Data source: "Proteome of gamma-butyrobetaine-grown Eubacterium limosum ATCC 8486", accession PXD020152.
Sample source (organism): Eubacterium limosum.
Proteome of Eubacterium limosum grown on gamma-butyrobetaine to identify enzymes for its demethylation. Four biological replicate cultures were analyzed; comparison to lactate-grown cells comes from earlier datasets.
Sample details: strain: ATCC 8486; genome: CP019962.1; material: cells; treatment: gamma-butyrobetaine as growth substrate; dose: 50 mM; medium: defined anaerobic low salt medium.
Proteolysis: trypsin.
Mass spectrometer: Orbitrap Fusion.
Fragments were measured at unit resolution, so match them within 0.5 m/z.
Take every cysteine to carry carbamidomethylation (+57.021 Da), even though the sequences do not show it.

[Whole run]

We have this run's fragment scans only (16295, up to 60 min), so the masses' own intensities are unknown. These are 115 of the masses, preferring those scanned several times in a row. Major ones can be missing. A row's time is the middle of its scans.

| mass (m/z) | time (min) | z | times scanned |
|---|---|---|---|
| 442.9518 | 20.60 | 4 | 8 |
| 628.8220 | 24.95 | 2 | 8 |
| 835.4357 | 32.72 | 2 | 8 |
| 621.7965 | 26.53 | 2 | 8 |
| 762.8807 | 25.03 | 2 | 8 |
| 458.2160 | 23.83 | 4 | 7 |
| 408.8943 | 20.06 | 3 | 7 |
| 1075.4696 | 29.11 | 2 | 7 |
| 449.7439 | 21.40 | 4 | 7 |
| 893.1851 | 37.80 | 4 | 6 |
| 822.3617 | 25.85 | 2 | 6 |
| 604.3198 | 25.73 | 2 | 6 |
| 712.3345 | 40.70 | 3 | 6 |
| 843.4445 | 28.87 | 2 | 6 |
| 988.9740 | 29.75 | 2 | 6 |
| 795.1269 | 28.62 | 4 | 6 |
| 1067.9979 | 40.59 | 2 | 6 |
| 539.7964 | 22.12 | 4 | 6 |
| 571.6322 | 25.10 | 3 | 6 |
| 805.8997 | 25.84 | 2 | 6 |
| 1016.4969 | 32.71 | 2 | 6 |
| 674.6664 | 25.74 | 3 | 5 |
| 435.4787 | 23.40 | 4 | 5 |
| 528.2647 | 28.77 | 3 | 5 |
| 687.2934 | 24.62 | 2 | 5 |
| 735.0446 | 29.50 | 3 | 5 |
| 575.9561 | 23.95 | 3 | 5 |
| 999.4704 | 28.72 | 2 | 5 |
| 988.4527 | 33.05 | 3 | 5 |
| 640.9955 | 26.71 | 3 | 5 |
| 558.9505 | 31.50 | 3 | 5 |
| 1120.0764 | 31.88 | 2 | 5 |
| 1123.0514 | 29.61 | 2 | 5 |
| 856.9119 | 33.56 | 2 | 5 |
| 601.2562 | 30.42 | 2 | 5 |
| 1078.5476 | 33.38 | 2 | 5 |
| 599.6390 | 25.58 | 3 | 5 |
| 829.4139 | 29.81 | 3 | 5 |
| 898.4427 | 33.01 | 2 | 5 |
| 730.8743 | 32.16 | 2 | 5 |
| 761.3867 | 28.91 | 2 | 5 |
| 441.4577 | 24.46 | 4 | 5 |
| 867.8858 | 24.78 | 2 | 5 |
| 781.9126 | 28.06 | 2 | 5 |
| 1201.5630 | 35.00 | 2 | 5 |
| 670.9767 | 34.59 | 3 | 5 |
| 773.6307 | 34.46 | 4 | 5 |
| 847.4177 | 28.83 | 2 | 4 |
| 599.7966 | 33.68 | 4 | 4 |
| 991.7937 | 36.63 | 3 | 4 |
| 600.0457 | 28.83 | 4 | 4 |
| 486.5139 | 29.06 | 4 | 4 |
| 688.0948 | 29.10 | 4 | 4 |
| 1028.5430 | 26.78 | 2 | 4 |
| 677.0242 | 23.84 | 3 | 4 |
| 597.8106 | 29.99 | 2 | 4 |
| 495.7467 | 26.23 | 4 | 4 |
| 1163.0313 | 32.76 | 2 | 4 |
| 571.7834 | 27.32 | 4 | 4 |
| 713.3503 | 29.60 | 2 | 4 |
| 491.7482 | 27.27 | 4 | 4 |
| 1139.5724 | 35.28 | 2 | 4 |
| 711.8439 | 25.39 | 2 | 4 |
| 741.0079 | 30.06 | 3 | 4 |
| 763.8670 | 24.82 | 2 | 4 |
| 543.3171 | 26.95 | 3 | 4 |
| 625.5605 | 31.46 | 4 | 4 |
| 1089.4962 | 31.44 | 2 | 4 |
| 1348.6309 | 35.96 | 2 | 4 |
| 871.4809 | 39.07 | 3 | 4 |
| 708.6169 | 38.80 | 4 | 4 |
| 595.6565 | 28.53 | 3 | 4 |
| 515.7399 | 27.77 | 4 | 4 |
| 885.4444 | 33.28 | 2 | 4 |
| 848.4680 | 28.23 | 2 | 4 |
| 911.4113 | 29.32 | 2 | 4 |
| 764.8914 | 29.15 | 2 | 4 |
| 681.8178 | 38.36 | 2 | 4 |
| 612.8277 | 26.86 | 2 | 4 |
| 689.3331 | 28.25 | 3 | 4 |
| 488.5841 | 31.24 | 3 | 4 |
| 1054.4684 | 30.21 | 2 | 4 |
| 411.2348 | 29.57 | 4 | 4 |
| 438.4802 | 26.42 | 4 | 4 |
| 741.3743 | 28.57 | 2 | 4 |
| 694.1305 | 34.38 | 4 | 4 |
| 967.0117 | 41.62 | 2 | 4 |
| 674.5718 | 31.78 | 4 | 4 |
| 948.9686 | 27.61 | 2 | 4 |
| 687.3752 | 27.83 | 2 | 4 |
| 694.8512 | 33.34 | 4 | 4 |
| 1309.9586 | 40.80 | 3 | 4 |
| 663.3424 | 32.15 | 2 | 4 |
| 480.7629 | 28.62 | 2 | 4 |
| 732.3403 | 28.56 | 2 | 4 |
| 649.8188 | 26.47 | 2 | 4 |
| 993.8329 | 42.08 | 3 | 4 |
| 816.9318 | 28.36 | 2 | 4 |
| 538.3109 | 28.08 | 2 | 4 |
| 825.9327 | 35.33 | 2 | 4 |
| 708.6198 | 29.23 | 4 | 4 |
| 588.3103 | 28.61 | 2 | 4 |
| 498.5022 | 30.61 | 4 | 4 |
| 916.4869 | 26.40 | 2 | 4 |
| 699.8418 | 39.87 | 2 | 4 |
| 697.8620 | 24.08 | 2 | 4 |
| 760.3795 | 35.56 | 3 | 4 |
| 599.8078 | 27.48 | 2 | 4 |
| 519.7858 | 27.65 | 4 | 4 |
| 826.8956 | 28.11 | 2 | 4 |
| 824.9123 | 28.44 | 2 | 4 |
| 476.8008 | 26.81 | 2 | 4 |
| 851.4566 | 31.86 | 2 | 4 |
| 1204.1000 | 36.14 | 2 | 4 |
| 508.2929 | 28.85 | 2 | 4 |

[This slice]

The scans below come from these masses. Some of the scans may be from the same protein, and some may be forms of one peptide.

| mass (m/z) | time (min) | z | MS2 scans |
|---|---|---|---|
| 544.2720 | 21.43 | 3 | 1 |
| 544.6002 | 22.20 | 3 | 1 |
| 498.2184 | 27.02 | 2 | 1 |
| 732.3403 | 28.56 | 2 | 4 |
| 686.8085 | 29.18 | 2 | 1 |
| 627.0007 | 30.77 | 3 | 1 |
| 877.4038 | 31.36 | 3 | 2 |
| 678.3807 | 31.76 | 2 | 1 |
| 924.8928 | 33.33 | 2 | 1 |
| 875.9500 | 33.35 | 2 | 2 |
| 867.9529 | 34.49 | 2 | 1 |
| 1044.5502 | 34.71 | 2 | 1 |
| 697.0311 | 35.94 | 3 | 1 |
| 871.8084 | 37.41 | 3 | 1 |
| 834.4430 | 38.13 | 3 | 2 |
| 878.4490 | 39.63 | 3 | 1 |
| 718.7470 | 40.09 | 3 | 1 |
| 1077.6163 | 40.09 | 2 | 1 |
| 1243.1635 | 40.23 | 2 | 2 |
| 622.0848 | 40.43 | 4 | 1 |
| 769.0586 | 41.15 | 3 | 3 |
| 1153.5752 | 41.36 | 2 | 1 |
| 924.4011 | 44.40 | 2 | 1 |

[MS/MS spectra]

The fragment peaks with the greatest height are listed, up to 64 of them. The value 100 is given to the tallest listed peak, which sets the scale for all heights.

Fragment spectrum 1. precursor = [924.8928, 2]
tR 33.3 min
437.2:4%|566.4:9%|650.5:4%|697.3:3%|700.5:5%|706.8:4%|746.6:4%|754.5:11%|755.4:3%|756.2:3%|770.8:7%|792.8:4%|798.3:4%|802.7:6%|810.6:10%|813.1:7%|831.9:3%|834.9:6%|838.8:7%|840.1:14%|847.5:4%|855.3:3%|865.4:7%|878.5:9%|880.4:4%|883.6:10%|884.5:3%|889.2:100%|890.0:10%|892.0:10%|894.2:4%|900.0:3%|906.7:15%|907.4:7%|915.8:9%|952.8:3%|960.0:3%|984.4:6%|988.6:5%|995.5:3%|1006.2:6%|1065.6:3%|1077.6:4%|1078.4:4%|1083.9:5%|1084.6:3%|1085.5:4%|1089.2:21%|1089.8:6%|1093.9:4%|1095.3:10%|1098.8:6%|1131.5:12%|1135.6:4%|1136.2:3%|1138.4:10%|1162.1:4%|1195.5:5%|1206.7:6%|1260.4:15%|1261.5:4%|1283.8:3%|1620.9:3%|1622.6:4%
Marked peaks:
437.2  y3
566.4  y4
697.3  y5
754.5  y6
883.6  y7
984.4  y8
1131.5  y9
1260.4  y10
1095.3  b10
700.5  b7-H2O
847.5  b8-H2O
1077.6  b10-H2O
915.8  precursor-H2O^2
755.4  y6 13C
884.5  y7 13C
1261.5  y10 13C
Putative peptide: GMGTELEFTEGMQ(deam)FDR (0.98)
Source protein: Chaperonin GroEL (groEL, A0AAC9W3R0)

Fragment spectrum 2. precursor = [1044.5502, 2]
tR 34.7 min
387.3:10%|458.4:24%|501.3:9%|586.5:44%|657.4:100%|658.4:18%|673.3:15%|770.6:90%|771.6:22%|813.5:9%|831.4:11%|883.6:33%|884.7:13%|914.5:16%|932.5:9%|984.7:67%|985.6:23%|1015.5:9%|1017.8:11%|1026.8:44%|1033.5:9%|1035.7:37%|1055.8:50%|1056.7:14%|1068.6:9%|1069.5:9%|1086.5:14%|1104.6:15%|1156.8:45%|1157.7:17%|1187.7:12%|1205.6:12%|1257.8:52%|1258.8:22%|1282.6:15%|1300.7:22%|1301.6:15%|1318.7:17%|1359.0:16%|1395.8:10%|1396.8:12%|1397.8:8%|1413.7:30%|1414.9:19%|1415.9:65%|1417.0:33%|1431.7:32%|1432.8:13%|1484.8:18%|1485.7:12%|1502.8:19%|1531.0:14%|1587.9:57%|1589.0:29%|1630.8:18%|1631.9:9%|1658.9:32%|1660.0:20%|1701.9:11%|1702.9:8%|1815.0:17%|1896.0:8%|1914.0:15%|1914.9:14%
Marked peaks:
387.3  y3
458.4  y4
586.5  y5
657.4  y6
770.6  y7
883.6  y8
984.7  y9
1055.8  y10
1156.8  y11
1257.8  y12
1359.0  y13
1415.9  y14
1531.0  y15
1587.9  y16
1658.9  y17
501.3  b5
673.3  b7
831.4  b9
932.5  b10
1033.5  b11
1104.6  b12
1205.6  b13
1318.7  b14
1431.7  b15
1502.8  b16
1630.8  b17
1701.9  b18
1815.0  b19
1914.0  b20
813.5  b9-H2O
914.5  b10-H2O
1015.5  b11-H2O
1086.5  b12-H2O
1187.7  b13-H2O
1300.7  b14-H2O
1413.7  b15-H2O
1484.8  b16-H2O
1896.0  b20-H2O
1035.7  precursor-H2O^2
658.4  y6 13C
771.6  y7 13C
884.7  y8 13C
985.6  y9 13C
1056.7  y10 13C
1157.7  y11 13C
1258.8  y12 13C
1414.9  b15-H2O 13C
1417.0  y14 13C
1432.8  b15 13C
1589.0  y16 13C
1631.9  b17 13C
1660.0  y17 13C
1702.9  b18 13C
1914.9  b20 13C
Putative peptide: TNDVAGDGTTTATLLAQAIVR (0.99)
Source protein: Chaperonin GroEL (groEL, A0AAC9W3R0)

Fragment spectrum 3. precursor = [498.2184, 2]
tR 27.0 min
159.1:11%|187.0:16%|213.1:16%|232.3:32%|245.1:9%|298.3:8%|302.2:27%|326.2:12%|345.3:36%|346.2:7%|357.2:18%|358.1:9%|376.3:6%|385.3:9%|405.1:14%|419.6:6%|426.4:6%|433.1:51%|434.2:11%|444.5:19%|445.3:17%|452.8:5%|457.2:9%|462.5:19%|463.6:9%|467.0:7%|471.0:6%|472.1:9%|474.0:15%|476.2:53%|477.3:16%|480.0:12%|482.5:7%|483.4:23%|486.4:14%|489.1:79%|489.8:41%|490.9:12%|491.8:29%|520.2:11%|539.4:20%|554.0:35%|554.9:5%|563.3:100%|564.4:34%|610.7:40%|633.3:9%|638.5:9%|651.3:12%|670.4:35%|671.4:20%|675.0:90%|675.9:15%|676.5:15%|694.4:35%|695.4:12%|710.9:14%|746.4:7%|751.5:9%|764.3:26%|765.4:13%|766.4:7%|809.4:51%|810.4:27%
Marked peaks:
232.3  y2
345.3  y3
476.2  y4
563.3  y5
694.4  y6
809.4  y7
187.0  b2
302.2  b3
433.1  b4
520.2  b5
651.3  b6
764.3  b7
633.3  b6-H2O
746.4  b7-H2O
159.1  a2
489.1  precursor-H2O^2
434.2  b4 13C
477.3  y4 13C
564.4  y5 13C
695.4  y6 13C
765.4  b7 13C
810.4  y7 13C
Putative peptide: N(deam)ADMSMLGR (0.98)
Source protein: Chaperonin GroEL (groEL, A0AAC9W3R0)

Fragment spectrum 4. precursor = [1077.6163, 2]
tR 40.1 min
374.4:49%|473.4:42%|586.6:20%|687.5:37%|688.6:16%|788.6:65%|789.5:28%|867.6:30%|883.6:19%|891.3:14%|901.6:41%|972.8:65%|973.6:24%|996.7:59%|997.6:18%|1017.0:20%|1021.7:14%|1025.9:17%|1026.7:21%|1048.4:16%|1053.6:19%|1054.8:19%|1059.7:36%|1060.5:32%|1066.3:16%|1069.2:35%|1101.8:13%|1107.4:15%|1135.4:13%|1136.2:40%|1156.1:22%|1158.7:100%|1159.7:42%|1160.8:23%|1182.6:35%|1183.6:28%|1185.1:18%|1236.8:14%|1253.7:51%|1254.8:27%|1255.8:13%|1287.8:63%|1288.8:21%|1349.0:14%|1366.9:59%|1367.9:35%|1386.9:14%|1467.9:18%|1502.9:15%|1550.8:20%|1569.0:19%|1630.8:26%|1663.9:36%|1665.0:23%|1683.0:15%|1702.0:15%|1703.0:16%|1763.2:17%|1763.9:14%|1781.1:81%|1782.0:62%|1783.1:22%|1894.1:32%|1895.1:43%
Marked peaks:
374.4  y3
473.4  y4
586.6  y5
687.5  y6
788.6  y7
901.6  y8
972.8  y9
1101.8  y10
1158.7  y11
1287.8  y12
1386.9  y13
1630.8  y15
1702.0  y16
867.6  b8
996.7  b9
1053.6  b10
1182.6  b11
1253.7  b12
1366.9  b13
1467.9  b14
1569.0  b15
1781.1  b17
1894.1  b18
883.6  y8-H2O
1550.8  b15-H2O
1663.9  b16-H2O
1763.2  b17-H2O
688.6  y6 13C
789.5  y7 13C
973.6  y9 13C
997.6  b9 13C
1159.7  y11 13C
1183.6  b11 13C
1254.8  b12 13C
1288.8  y12 13C
1367.9  b13 13C
1665.0  b16-H2O 13C
1703.0  y16 13C
1782.0  b17 13C
1895.1  b18 13C
Putative peptide: LLIIAEDVEGEALTTLVLNK (0.99)
Source protein: Chaperonin GroEL (groEL, A0AAC9W3R0)

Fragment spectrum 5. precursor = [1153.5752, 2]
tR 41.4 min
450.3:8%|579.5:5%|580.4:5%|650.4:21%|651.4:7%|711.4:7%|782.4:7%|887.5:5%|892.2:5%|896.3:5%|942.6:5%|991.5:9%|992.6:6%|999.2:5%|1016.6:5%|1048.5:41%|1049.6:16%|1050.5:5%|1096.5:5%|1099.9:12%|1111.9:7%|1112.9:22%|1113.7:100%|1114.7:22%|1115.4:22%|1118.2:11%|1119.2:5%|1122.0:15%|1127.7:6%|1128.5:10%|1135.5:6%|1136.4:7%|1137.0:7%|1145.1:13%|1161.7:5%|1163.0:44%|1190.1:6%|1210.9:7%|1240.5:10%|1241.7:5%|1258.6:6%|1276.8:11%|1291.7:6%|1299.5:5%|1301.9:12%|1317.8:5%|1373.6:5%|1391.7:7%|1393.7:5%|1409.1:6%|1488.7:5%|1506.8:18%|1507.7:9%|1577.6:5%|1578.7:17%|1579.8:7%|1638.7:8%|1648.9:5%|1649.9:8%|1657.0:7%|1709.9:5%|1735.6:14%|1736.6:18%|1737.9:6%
Marked peaks:
450.3  y4
579.5  y5
650.4  y6
991.5  y9
1048.5  y10
1161.7  y11
1391.7  y13
1506.8  y14
1577.6  y15
1648.9  y16
1735.6  y17
1118.2  y22^2
1016.6  b11
1258.6  b13
1657.0  b17
1373.6  y13-H2O
1488.7  y14-H2O
711.4  b8-H2O
782.4  b9-H2O
1127.7  b12-H2O
1128.5  b12-NH3
1240.5  b13-H2O
1638.7  b17-H2O
1709.9  b18-H2O
887.5  a10
651.4  y6 13C
992.6  y9 13C
1049.6  y10 13C
1507.7  y14 13C
1736.6  y17 13C
Putative peptide: AQ(deam)VASISAADTEIGDLIAEAMTK (0.85)
Source protein: Chaperonin GroEL (groEL, A0AAC9W3R0)

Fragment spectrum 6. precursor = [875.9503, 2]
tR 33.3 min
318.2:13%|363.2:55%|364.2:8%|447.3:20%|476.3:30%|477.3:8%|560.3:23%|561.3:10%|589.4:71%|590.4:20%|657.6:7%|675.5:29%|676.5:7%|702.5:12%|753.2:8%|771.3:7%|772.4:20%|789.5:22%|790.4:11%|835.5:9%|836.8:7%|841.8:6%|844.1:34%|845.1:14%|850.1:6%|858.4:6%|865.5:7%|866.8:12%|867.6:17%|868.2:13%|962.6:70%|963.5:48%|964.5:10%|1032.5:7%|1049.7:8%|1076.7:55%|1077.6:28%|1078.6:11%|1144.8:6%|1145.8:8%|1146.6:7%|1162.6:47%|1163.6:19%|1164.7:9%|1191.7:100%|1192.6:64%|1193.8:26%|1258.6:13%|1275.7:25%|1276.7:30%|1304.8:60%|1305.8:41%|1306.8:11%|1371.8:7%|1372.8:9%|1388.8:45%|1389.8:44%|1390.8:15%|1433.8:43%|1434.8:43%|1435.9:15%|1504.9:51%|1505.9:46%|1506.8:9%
Marked peaks:
363.2  y3
476.3  y4
589.4  y5
702.5  y6
865.5  y7
962.6  y8
1076.7  y9
1191.7  y10
1304.8  y11
1433.8  y12
1504.9  y13
753.2  y13^2
318.2  b3
447.3  b4
560.3  b5
675.5  b6
789.5  b7
1049.7  b9
1162.6  b10
1275.7  b11
1388.8  b12
771.3  b7-H2O
772.4  b7-NH3
1032.5  b9-NH3
1258.6  b11-NH3
1371.8  b12-NH3
858.4  a8
866.8  precursor-H2O^2
364.2  y3 13C
477.3  y4 13C
561.3  b5 13C
590.4  y5 13C
676.5  b6 13C
790.4  b7 13C
963.5  y8 13C
1077.6  y9 13C
1163.6  b10 13C
1192.6  y10 13C
1305.8  y11 13C
1389.8  b12 13C
1434.8  y12 13C
1505.9  y13 13C
Putative peptide: M(ox)VAELDNPYILITDK (0.99)
Source protein: Chaperonin GroEL (groEL, A0AAC9W3R0)

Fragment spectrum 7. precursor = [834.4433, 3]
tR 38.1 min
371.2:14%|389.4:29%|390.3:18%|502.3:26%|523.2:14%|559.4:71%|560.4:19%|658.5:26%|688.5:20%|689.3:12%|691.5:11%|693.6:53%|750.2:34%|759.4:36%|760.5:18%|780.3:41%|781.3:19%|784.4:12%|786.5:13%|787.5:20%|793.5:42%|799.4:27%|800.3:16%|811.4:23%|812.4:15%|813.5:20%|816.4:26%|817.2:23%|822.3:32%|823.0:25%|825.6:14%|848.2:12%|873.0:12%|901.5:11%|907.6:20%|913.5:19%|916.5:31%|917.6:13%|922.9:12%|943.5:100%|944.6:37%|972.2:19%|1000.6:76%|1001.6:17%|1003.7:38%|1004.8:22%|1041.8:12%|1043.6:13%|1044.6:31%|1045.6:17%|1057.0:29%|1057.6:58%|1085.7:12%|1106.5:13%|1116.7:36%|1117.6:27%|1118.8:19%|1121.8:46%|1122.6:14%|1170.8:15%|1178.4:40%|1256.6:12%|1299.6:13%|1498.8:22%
Marked peaks:
389.4  y3
502.3  y4
559.4  y5
658.5  y6
787.5  y7
916.5  y8
1003.7  y9
1116.7  y10
780.3  y15^2
907.6  y18^2
1085.7  y21^2
759.4  b7
943.5  b9
1044.6  b10
693.6  b14^2
1498.8  b15
750.2  b15^2
793.5  b16^2
972.2  b19^2
1000.6  b20^2
1057.0  b21^2
1121.8  b22^2
1178.4  b23^2
813.5  b8-NH3
913.5  b18-H2O^2
560.4  y5 13C
760.5  b7 13C
917.6  y8 13C
944.6  b9 13C
1004.8  y9 13C
1045.6  b10 13C
1117.6  y10 13C
Putative peptide: AM(ox)LQDIAALTGGQVISEEVGLELK (0.99)
Source protein: Chaperonin GroEL (groEL, A0AAC9W3R0)

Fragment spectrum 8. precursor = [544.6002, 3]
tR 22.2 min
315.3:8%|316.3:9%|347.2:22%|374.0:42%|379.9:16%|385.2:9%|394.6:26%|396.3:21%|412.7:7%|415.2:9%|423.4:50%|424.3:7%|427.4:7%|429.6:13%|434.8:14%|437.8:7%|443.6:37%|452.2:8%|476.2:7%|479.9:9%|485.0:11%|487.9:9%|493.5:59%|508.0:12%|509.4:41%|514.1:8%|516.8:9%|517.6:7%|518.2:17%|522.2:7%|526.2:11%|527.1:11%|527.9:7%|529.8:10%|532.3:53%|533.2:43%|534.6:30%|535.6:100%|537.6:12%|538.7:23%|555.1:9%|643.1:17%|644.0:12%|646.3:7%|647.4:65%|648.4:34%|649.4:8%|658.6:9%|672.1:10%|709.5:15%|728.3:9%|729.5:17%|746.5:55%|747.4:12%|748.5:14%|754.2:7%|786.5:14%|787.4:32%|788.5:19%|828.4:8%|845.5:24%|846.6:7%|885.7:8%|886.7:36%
Marked peaks:
347.2  y3
532.3  y5
647.4  y6
746.5  y7
374.0  y7^2
845.5  y8
423.4  y8^2
479.9  y9^2
709.5  y13^2
787.4  b7
394.6  b7^2
886.7  b8
443.6  b8^2
493.5  b9^2
672.1  b13^2
729.5  b14^2
315.3  a3
648.4  y6 13C
747.4  y7 13C
788.5  b7 13C
846.6  y8 13C
Putative peptide: VDKDN(deam)TIVVDGQGDR (0.95)
Source protein: Chaperonin GroEL (groEL, A0AAC9W3R0)

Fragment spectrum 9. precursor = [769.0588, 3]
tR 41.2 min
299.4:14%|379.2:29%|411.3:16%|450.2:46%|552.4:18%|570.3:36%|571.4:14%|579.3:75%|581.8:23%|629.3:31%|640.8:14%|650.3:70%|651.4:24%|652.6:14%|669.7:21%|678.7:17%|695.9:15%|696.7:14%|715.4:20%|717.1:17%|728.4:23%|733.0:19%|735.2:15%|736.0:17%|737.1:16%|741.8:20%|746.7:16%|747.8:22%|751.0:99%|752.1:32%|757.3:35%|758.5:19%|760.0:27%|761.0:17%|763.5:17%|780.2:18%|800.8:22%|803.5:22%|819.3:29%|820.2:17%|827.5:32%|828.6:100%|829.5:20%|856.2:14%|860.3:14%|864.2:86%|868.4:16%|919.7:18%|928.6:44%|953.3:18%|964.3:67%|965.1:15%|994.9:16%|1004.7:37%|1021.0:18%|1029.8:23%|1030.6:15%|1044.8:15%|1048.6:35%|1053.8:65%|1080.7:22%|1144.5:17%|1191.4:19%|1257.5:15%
Compared with scan 5, the neutral mass is about 0.98 Da lighter. Shared peaks include that scan's y4, y5, y6 and y10.
Marked peaks:
379.2  y3
450.2  y4
579.3  y5
650.3  y6
1048.6  y10
868.4  y17^2
1053.8  y21^2
570.3  b6
728.4  b8
1144.5  b12
629.3  b13^2
715.4  b15^2
828.6  b17^2
864.2  b18^2
928.6  b19^2
964.3  b20^2
1029.8  b21^2
919.7  b19-H2O^2
571.4  b6 13C
651.4  y6 13C
Putative peptide: AQVASISAADTEIGDLIAEAMTK (0.99)
Source protein: Chaperonin GroEL (groEL, A0AAC9W3R0)

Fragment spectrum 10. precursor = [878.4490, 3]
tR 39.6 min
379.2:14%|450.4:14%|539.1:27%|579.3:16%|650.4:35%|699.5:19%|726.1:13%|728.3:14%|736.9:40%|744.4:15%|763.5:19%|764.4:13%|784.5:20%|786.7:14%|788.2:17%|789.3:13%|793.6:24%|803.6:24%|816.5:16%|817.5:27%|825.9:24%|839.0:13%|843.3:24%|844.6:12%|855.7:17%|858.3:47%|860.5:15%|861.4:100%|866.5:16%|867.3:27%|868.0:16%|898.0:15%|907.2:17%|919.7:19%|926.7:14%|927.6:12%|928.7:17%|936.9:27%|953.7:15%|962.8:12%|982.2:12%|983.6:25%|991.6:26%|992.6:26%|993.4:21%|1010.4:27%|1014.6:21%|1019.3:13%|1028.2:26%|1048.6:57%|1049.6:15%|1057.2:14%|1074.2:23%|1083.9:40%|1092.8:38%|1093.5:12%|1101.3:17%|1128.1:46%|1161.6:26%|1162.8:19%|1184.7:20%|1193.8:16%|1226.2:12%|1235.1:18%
Against scan 9, this peptide measures about 328.17 Da heavier. The peaks in common include scan 9's y3, y4, y5, y6 and y10. Shifted by that mass, divided by the ion's charge: scan 9's b13^2 to 793.6 (b16^2 here), b17^2 to 992.6 (b20^2 here), b18^2 to 1028.2 (b21^2 here), b19^2 to 1092.8 (b22^2 here), b20^2 to 1128.1 (b23^2 here).
Marked peaks:
379.2  y3
450.4  y4
579.3  y5
650.4  y6
763.5  y7
991.6  y9
1048.6  y10
1161.6  y11
736.9  b15^2
793.6  b16^2
992.6  b20^2
1028.2  b21^2
1092.8  b22^2
1128.1  b23^2
1193.8  b24^2
784.5  b16-H2O^2
983.6  b20-H2O^2
1019.3  b21-H2O^2
1083.9  b22-H2O^2
1049.6  y10 13C
1162.8  y11 13C
Putative peptide: EAKAQVASISAADTEIGDLIAEAMTK (0.90)
Source protein: Chaperonin GroEL (groEL, A0AAC9W3R0)

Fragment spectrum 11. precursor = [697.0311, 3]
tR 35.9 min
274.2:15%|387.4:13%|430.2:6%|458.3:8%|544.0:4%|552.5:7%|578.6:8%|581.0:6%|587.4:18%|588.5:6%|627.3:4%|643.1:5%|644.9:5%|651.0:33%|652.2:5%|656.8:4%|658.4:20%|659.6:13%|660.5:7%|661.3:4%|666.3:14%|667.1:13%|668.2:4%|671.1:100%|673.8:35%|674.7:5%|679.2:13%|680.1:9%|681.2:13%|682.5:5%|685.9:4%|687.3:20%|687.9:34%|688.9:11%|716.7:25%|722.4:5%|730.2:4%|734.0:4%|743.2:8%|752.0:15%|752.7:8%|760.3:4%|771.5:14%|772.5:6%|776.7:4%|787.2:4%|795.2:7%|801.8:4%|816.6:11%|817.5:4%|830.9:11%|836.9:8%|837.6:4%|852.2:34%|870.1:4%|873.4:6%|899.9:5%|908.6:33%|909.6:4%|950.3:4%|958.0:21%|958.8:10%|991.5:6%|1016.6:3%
Marked peaks:
274.2  y2
387.4  y3
458.3  y4
587.4  y5
658.4  y6
771.5  y7
795.2  y16^2
830.9  y17^2
430.2  b4
716.7  b15^2
752.0  b16^2
816.6  b17^2
852.2  b18^2
908.6  b19^2
958.0  b20^2
651.0  b14-H2O^2
588.5  y5 13C
772.5  y7 13C
Putative peptide: TNDVAGDGTTTATLLAQ(deam)AIVR (0.99)
Source protein: Chaperonin GroEL (groEL, A0AAC9W3R0)

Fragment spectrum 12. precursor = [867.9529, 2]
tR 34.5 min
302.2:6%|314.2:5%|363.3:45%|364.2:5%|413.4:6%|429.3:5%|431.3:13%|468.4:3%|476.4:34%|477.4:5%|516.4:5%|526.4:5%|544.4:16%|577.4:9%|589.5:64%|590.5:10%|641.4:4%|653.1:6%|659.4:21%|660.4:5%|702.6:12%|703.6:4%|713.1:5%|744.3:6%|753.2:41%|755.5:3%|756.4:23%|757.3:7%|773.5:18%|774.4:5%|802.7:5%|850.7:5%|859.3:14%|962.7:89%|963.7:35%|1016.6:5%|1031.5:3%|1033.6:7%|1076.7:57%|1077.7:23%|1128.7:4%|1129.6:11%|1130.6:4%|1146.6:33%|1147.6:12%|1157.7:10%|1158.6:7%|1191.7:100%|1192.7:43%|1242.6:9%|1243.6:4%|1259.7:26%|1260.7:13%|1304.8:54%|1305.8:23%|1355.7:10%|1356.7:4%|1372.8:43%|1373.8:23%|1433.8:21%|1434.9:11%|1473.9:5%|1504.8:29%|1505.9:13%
Compared with scan 6, this peptide measures about 15.99 Da lighter. The peaks in common include that scan's y6, y8, y9, y10, y11, y12, y13 and y13^2. Moved by the same mass: scan 6's b3 to 302.2, b4 to 431.3, b5 to 544.4, b6 to 659.4, b7 to 773.5.
Marked peaks:
363.3  y3
476.4  y4
589.5  y5
702.6  y6
962.7  y8
1076.7  y9
1191.7  y10
1304.8  y11
653.1  y11^2
1433.8  y12
1504.8  y13
753.2  y13^2
802.7  y14^2
302.2  b3
431.3  b4
544.4  b5
659.4  b6
773.5  b7
1033.6  b9
1146.6  b10
1259.7  b11
1372.8  b12
1473.9  b13
413.4  b4-H2O
526.4  b5-H2O
641.4  b6-H2O
755.5  b7-H2O
756.4  b7-NH3
1016.6  b9-NH3
1128.7  b10-H2O
1129.6  b10-NH3
1242.6  b11-NH3
1355.7  b12-NH3
516.4  a5
859.3  precursor-H2O^2
364.2  y3 13C
477.4  y4 13C
590.5  y5 13C
660.4  b6 13C
703.6  y6 13C
757.3  b7-NH3 13C
774.4  b7 13C
963.7  y8 13C
1077.7  y9 13C
1130.6  b10-NH3 13C
1147.6  b10 13C
1192.7  y10 13C
1243.6  b11-NH3 13C
1260.7  b11 13C
1305.8  y11 13C
1356.7  b12-NH3 13C
1373.8  b12 13C
1434.9  y12 13C
1505.9  y13 13C
Putative peptide: MVAELDNPYILITDK (0.99)
Source protein: Chaperonin GroEL (groEL, A0AAC9W3R0)

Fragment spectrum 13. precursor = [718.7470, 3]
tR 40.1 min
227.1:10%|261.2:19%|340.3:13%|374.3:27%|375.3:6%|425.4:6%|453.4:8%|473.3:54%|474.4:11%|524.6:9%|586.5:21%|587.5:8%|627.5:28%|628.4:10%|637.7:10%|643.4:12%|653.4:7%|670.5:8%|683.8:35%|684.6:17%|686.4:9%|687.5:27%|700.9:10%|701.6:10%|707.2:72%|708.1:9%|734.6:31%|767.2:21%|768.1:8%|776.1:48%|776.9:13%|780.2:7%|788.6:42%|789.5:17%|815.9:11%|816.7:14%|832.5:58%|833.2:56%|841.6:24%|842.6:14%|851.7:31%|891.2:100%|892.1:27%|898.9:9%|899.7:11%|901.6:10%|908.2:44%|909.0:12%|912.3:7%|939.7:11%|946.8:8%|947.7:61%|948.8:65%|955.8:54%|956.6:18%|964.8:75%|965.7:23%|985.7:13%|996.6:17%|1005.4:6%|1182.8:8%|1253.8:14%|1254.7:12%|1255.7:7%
Same neutral mass as scan 4, in a different charge state and at about the same time. Shared peaks include scan 4's b11, b12, y3, y4, y5, y6, y7 and y8.
Marked peaks:
261.2  y2
374.3  y3
473.3  y4
586.5  y5
687.5  y6
788.6  y7
901.6  y8
815.9  y15^2
851.7  y16^2
908.2  y17^2
964.8  y18^2
227.1  b2
340.3  b3
453.4  b4
524.6  b5
653.4  b6
996.6  b9
1182.8  b11
1253.8  b12
627.5  b12^2
683.8  b13^2
734.6  b14^2
841.6  b16^2
891.2  b17^2
947.7  b18^2
670.5  y6-NH3
776.1  b15-H2O^2
832.5  b16-H2O^2
425.4  a4
375.3  y3 13C
474.4  y4 13C
587.5  y5 13C
789.5  y7 13C
1254.7  b12 13C
Putative peptide: LLIIAEDVEGEALTTLVLNK (0.99)
Source protein: Chaperonin GroEL (groEL, A0AAC9W3R0)

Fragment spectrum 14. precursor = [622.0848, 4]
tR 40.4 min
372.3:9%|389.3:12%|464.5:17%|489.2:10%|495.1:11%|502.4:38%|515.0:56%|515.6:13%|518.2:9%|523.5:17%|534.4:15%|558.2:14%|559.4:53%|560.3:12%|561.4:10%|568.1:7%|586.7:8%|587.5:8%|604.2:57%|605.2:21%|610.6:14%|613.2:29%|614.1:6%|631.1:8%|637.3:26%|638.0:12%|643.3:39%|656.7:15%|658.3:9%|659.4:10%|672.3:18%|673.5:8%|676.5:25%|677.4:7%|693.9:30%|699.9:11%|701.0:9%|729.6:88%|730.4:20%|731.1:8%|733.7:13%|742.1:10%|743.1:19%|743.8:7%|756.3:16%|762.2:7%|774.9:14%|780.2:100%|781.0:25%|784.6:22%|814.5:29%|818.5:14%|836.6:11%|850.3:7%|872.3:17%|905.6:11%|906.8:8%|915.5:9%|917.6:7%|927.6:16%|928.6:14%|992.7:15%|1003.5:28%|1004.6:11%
Against scan 7, the neutral mass is about 16.00 Da lighter. Recurring here: scan 7's y3, y4, y5, y6, y9 and y15^2. Moved by the same mass, divided by the ion's charge: scan 7's b9 to 927.6, b15^2 to 742.1, b20^2 to 992.7.
Marked peaks:
389.3  y3
502.4  y4
559.4  y5
658.3  y6
1003.5  y9
729.6  y14^2
780.2  y15^2
836.6  y16^2
872.3  y17^2
814.5  b8
927.6  b9
515.0  b10^2
742.1  b15^2
992.7  b20^2
676.5  b14-H2O^2
372.3  y3-NH3 or b7^2
672.3  b6 or y12^2
560.3  y5 13C
1004.6  y9 13C
Putative peptide: AMLQDIAALTGGQVISEEVGLELK (0.90)
Source protein: Chaperonin GroEL (groEL, A0AAC9W3R0)

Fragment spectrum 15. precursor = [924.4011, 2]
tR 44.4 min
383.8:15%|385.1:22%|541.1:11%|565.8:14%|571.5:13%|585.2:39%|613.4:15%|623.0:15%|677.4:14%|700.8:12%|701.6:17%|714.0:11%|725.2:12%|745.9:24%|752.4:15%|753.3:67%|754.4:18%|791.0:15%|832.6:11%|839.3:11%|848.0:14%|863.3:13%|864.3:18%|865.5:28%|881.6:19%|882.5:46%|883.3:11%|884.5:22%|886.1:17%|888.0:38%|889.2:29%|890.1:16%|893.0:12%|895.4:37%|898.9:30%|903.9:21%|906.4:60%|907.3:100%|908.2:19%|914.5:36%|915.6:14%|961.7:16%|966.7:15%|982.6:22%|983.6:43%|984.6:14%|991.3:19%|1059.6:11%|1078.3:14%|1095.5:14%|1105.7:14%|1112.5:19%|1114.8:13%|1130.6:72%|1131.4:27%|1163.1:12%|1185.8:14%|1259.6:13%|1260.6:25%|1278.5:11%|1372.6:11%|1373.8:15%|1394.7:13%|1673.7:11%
Marked peaks:
753.3  y6
882.5  y7
983.6  y8
1130.6  y9
565.8  y9^2
1259.6  y10
1372.6  y11
865.5  b8
1095.5  b10
1673.7  b15
1394.7  b13-NH3
754.4  y6 13C
883.3  y7 13C
984.6  y8 13C
1131.4  y9 13C
Putative peptide: GMGTELEFTEGMQFDR (0.99)
Source protein: Chaperonin GroEL (groEL, A0AAC9W3R0)

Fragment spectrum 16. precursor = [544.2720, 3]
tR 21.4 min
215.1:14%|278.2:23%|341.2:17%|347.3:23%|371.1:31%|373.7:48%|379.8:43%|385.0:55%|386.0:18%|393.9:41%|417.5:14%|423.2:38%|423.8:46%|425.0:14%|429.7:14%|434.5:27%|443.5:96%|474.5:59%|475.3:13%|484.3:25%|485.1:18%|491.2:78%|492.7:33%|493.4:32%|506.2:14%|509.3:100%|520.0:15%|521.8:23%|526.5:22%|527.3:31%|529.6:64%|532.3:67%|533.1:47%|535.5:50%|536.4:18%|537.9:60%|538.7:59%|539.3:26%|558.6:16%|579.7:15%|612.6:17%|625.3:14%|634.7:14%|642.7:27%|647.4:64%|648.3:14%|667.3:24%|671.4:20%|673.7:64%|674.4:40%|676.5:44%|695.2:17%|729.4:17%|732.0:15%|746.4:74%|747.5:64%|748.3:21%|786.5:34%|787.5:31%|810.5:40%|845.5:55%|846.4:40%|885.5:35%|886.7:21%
Compared with scan 8, the neutral mass is about 0.98 Da lighter. Recurring here: scan 8's b8^2, y3, y5, y6, y7, y7^2, y8 and y8^2.
Marked peaks:
347.3  y3
475.3  y4
532.3  y5
647.4  y6
746.4  y7
373.7  y7^2
845.5  y8
423.2  y8^2
215.1  b2
786.5  b7
393.9  b7^2
885.5  b8
443.5  b8^2
492.7  b9^2
671.4  b13^2
434.5  b8-H2O^2
648.3  y6 13C
886.7  b8 13C
Putative peptide: VDKDNTIVVDGQGDR (0.99)
Source protein: Chaperonin GroEL (groEL, A0AAC9W3R0)

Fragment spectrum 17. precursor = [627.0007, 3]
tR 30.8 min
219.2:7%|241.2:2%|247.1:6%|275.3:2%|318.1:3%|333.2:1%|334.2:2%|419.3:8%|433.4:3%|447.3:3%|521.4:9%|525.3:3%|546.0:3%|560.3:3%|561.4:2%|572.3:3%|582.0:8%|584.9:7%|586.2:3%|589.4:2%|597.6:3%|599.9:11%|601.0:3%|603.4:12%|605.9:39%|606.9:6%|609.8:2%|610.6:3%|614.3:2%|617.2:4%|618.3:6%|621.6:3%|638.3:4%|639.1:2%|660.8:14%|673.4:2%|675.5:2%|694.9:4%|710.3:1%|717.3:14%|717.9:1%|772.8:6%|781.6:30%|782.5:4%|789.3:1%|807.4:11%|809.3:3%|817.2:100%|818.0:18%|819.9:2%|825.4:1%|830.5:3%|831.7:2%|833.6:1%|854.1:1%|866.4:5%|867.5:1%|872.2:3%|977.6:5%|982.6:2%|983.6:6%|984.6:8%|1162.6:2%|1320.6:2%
Compared with scan 6, this peptide measures about 128.09 Da heavier. Shared peaks include that scan's b3, b4, b5 and b10. Shifted by that mass, divided by the ion's charge: that scan's y6 to 830.5 (y7 here), y13^2 to 817.2 (y14^2 here).
Marked peaks:
830.5  y7
546.0  y9^2
660.8  y11^2
781.6  y13^2
521.4  y13^3
817.2  y14^2
866.4  y15^2
247.1  b2
318.1  b3
447.3  b4
560.3  b5
525.3  b9^2
1162.6  b10
582.0  b10^2
638.3  b11^2
694.9  b12^2
219.2  a2
717.3  y12^2 or y6
Putative peptide: M(ox)VAELDNPYILITDKK (0.99)
Source protein: Chaperonin GroEL (groEL, A0AAC9W3R0)

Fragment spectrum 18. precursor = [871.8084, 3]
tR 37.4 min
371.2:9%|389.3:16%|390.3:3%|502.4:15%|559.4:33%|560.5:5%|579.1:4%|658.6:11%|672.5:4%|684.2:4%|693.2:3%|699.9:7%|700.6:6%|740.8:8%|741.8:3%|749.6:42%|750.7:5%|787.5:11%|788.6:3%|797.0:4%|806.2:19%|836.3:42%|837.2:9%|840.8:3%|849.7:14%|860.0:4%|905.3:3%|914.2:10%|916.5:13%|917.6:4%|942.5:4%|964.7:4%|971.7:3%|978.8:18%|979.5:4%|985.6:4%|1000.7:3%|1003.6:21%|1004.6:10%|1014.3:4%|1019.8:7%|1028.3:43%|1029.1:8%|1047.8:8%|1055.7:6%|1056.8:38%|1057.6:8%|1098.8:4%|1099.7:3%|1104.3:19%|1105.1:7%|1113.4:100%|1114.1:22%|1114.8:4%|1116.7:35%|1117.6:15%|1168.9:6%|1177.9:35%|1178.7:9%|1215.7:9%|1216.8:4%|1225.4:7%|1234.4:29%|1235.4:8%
Compared with scan 14, the neutral mass is about 128.09 Da heavier. The peaks in common include that scan's y3, y4, y5, y6, y9 and y16^2. Moved by the same mass, divided by the ion's charge: that scan's b8 to 942.5 (b9 here), b9 to 1055.7 (b10 here), b10^2 to 579.1 (b11^2 here), b15^2 to 806.2 (b16^2 here), b20^2 to 1056.8 (b21^2 here).
Marked peaks:
389.3  y3
502.4  y4
559.4  y5
658.6  y6
787.5  y7
916.5  y8
1003.6  y9
1116.7  y10
1215.7  y11
672.5  y12^2
836.3  y16^2
942.5  b9
1055.7  b10
579.1  b11^2
699.9  b14^2
749.6  b15^2
806.2  b16^2
849.7  b17^2
914.2  b18^2
978.8  b19^2
1028.3  b20^2
1056.8  b21^2
1113.4  b22^2
1177.9  b23^2
371.2  y3-H2O
985.6  y9-H2O
797.0  b16-H2O^2
1047.8  b21-H2O^2
1104.3  b22-H2O^2
1234.4  b24^2 or y24-H2O^2
390.3  y3 13C
560.5  y5 13C
788.6  y7 13C
917.6  y8 13C
1004.6  y9 13C
1117.6  y10 13C
1216.8  y11 13C
Putative peptide: KAMLQDIAALTGGQVISEEVGLELK (0.99)
Source protein: Chaperonin GroEL (groEL, A0AAC9W3R0)

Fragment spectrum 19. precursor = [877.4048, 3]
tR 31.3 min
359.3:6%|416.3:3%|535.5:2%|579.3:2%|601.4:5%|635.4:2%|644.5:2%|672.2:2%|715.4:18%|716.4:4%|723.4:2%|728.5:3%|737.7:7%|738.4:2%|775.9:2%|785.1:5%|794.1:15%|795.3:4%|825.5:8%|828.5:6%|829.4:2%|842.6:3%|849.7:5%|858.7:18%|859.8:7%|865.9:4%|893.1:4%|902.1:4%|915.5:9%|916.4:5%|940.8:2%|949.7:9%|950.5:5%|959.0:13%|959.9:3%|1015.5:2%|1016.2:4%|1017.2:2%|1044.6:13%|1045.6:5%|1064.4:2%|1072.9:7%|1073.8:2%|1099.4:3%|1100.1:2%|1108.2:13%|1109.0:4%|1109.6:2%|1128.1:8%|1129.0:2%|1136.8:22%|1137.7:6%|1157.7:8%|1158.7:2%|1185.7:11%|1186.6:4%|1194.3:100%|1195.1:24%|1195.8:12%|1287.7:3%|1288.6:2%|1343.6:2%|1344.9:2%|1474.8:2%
Marked peaks:
359.3  y3
416.3  y4
601.4  y6
715.4  y7
828.5  y8
915.5  y9
1044.6  y10
1157.7  y11
1474.8  y13
1287.7  b12
644.5  b12^2
794.1  b14^2
858.7  b15^2
902.1  b16^2
1015.5  b18^2
1108.2  b20^2
1136.8  b21^2
1194.3  b22^2
635.4  b12-H2O^2
949.7  b17-H2O^2
716.4  y7 13C
829.4  y8 13C
916.4  y9 13C
1045.6  y10 13C
1158.7  y11 13C
1288.6  b12 13C
Putative peptide: IHLSDACGSQSMWIESLNNAGDPK (0.99)
Source protein: Uncharacterized protein (B2M23_16945, A0AAC9QX14)

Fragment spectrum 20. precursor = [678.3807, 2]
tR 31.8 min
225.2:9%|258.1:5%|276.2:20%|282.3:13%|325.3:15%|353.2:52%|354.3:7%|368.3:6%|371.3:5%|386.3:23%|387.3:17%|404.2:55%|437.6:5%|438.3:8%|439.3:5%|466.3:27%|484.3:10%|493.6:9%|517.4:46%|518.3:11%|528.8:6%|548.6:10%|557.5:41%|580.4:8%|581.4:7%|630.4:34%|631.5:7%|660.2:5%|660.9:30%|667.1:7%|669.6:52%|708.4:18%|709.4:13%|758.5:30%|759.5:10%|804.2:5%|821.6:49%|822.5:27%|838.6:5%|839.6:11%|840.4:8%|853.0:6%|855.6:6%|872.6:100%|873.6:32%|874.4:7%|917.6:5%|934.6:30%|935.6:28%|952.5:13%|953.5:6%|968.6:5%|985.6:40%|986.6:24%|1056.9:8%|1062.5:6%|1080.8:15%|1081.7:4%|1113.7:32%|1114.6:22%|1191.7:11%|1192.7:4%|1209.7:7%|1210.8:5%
Marked peaks:
276.2  y2
404.2  y3
517.4  y4
630.4  y5
758.5  y6
872.6  y7
985.6  y8
493.6  y8^2
528.8  y9^2
1113.7  y10
557.5  y10^2
371.3  b4
484.3  b5
839.6  b8
952.5  b9
1080.8  b10
386.3  y3-H2O
855.6  y7-NH3
968.6  y8-NH3
225.2  b2-H2O
282.3  b3-H2O
353.2  b4-H2O
466.3  b5-H2O
580.4  b6-H2O
708.4  b7-H2O
821.6  b8-H2O
934.6  b9-H2O
1062.5  b10-H2O
1191.7  b11-H2O
669.6  precursor-H2O^2
354.3  b4-H2O 13C
518.3  y4 13C
631.5  y5 13C
759.5  y6 13C
822.5  b8-H2O 13C
873.6  y7 13C
953.5  b9 13C
986.6  y8 13C
1081.7  b10 13C
1114.6  y10 13C
Putative peptide: EIGALNQLLQEK (0.99)
Source protein: Uncharacterized protein (B2M23_16945, A0AAC9QX14)

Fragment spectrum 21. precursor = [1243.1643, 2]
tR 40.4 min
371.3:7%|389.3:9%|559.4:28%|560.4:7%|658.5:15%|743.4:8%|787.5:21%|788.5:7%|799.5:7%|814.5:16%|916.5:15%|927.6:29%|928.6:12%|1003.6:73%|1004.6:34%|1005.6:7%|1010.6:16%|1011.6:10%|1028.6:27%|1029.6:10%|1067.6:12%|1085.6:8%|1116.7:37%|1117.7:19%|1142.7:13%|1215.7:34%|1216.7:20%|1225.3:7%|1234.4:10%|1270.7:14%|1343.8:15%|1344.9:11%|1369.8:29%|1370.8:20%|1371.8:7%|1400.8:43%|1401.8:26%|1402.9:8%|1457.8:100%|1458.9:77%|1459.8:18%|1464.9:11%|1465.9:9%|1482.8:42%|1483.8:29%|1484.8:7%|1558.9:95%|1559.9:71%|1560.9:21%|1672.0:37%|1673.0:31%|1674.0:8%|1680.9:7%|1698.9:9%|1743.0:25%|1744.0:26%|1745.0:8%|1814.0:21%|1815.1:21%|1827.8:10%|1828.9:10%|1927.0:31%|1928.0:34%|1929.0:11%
The same neutral mass as scan 14, at another charge and at about the same time. Recurring here: scan 14's b8, b9, y3, y6 and y9.
Marked peaks:
389.3  y3
658.5  y6
787.5  y7
916.5  y8
1003.6  y9
1116.7  y10
1215.7  y11
1343.8  y12
1400.8  y13
1457.8  y14
1558.9  y15
1672.0  y16
1743.0  y17
1814.0  y18
743.4  b7
814.5  b8
927.6  b9
1028.6  b10
1085.6  b11
1142.7  b12
1270.7  b13
1369.8  b14
1482.8  b15
1698.9  b17
1827.8  b18
371.3  y3-H2O
1010.6  b10-H2O
1067.6  b11-H2O
1464.9  b15-H2O
1680.9  b17-H2O
559.4  y5 or b5
1927.0  y19 or b19
1234.4  precursor-H2O^2
788.5  y7 13C
928.6  b9 13C
1004.6  y9 13C
1029.6  b10 13C
1117.7  y10 13C
1216.7  y11 13C
1344.9  y12 13C
1370.8  b14 13C
1401.8  y13 13C
1458.9  y14 13C
1483.8  b15 13C
1559.9  y15 13C
1673.0  y16 13C
1744.0  y17 13C
1815.1  y18 13C
1828.9  b18 13C
Putative peptide: AMLQDIAALTGGQVISEEVGLELK (0.99)
Source protein: Chaperonin GroEL (groEL, A0AAC9W3R0)

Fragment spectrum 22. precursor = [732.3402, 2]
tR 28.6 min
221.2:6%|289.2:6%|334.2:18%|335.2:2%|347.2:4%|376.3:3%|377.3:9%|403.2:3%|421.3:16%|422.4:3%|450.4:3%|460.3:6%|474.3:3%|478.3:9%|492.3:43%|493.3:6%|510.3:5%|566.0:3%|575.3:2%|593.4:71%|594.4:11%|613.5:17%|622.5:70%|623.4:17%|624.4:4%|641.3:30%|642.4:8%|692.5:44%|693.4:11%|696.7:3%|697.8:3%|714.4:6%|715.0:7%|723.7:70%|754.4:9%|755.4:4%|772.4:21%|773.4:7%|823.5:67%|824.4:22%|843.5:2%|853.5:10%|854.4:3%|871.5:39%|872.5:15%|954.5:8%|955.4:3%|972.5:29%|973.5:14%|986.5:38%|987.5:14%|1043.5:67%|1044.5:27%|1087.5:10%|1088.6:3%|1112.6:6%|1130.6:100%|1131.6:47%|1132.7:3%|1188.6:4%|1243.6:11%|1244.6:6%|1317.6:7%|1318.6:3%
Marked peaks:
377.3  y3
492.3  y4
593.4  y5
692.5  y6
823.5  y7
986.5  y8
1043.5  y9
1130.6  y10
566.0  y10^2
1243.6  y11
622.5  y11^2
221.2  b2
334.2  b3
421.3  b4
478.3  b5
641.3  b6
772.4  b7
871.5  b8
972.5  b9
1087.5  b10
1188.6  b11
1317.6  b12
474.3  y4-H2O
575.3  y5-H2O
1112.6  y10-H2O
460.3  b5-H2O
754.4  b7-H2O
853.5  b8-H2O
954.5  b9-H2O
450.4  a5
843.5  a8
723.7  precursor-H2O^2
422.4  b4 13C
493.3  y4 13C
594.4  y5 13C
642.4  b6 13C
693.4  y6 13C
755.4  b7-H2O 13C
773.4  b7 13C
824.4  y7 13C
854.4  b8-H2O 13C
872.5  b8 13C
955.4  b9-H2O 13C
973.5  b9 13C
987.5  y8 13C
1044.5  y9 13C
1088.6  b10 13C
1131.6  y10 13C
1244.6  y11 13C
1318.6  b12 13C
Putative peptide: GYLSGYMVTDTEK (0.99)
Source protein: Chaperonin GroEL (groEL, A0AAC9W3R0)

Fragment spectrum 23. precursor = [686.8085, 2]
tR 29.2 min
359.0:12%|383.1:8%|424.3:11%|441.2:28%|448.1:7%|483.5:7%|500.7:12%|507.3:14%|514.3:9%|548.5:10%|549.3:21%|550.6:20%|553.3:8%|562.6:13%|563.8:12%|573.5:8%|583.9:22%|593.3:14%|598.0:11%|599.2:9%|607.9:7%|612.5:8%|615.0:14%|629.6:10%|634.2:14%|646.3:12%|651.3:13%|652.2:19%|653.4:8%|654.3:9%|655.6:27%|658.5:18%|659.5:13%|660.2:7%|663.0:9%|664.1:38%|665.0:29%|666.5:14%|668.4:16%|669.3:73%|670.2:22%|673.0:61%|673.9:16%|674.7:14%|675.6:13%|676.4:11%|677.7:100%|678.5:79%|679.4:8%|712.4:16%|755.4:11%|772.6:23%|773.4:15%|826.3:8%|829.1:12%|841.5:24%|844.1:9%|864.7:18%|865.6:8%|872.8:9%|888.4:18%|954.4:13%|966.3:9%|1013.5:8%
Marked peaks:
448.1  y3
549.3  y4
712.4  y5
841.5  y6
954.4  y7
612.5  y10-H2O^2
514.3  b5-H2O
677.7  precursor-H2O^2
Putative peptide: MGTELEYTWDK (0.99)
Source protein: Uncharacterized protein (B2M23_16945, A0AAC9QX14)

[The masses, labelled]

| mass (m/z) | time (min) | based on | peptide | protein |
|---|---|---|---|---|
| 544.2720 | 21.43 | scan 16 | VDKDNTIVVDGQGDR | groEL |
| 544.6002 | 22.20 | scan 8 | VDKDN(deam)TIVVDGQGDR | groEL |
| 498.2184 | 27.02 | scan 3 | N(deam)ADMSMLGR | groEL |
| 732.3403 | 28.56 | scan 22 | GYLSGYMVTDTEK | groEL |
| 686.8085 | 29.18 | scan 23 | MGTELEYTWDK | Uncharacterized protein (A0AAC9QX14) |
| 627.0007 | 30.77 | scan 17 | M(ox)VAELDNPYILITDKK | groEL |
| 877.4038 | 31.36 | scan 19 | IHLSDACGSQSMWIESLNNAGDPK | Uncharacterized protein (A0AAC9QX14) |
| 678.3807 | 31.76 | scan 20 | EIGALNQLLQEK | Uncharacterized protein (A0AAC9QX14) |
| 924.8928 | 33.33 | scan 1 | GMGTELEFTEGMQ(deam)FDR | groEL |
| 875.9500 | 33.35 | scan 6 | M(ox)VAELDNPYILITDK | groEL |
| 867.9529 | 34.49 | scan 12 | MVAELDNPYILITDK | groEL |
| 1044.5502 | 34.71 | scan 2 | TNDVAGDGTTTATLLAQAIVR | groEL |
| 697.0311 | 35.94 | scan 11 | TNDVAGDGTTTATLLAQ(deam)AIVR | groEL |
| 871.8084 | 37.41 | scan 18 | KAMLQDIAALTGGQVISEEVGLELK | groEL |
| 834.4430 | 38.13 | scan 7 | AM(ox)LQDIAALTGGQVISEEVGLELK | groEL |
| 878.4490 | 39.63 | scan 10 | EAKAQVASISAADTEIGDLIAEAMTK | groEL |
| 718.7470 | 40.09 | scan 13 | LLIIAEDVEGEALTTLVLNK | groEL |
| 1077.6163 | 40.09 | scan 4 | LLIIAEDVEGEALTTLVLNK | groEL |
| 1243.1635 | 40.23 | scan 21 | AMLQDIAALTGGQVISEEVGLELK | groEL |
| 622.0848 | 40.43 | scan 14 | AMLQDIAALTGGQVISEEVGLELK | groEL |
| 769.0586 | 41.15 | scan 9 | AQVASISAADTEIGDLIAEAMTK | groEL |
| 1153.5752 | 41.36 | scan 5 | AQ(deam)VASISAADTEIGDLIAEAMTK | groEL |
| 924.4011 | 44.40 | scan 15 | GMGTELEFTEGMQFDR | groEL |

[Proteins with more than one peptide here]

- Scans 1, 2, 3, 4, 5, 6, 7, 8, 9, 10, 11, 12, 13, 14, 15, 16, 17, 18, 21 and 22: 12 peptides of Chaperonin GroEL (groEL, A0AAC9W3R0). These scans cover residues 80-100, 141-166, 180-224, 245-264, 284-317 and 323-337 of its 542 residues.
- Scans 19, 20 and 23: 3 peptides of Uncharacterized protein (B2M23_16945, A0AAC9QX14). These scans cover residues 7-18, 24-47 and 63-73 of its 85 residues.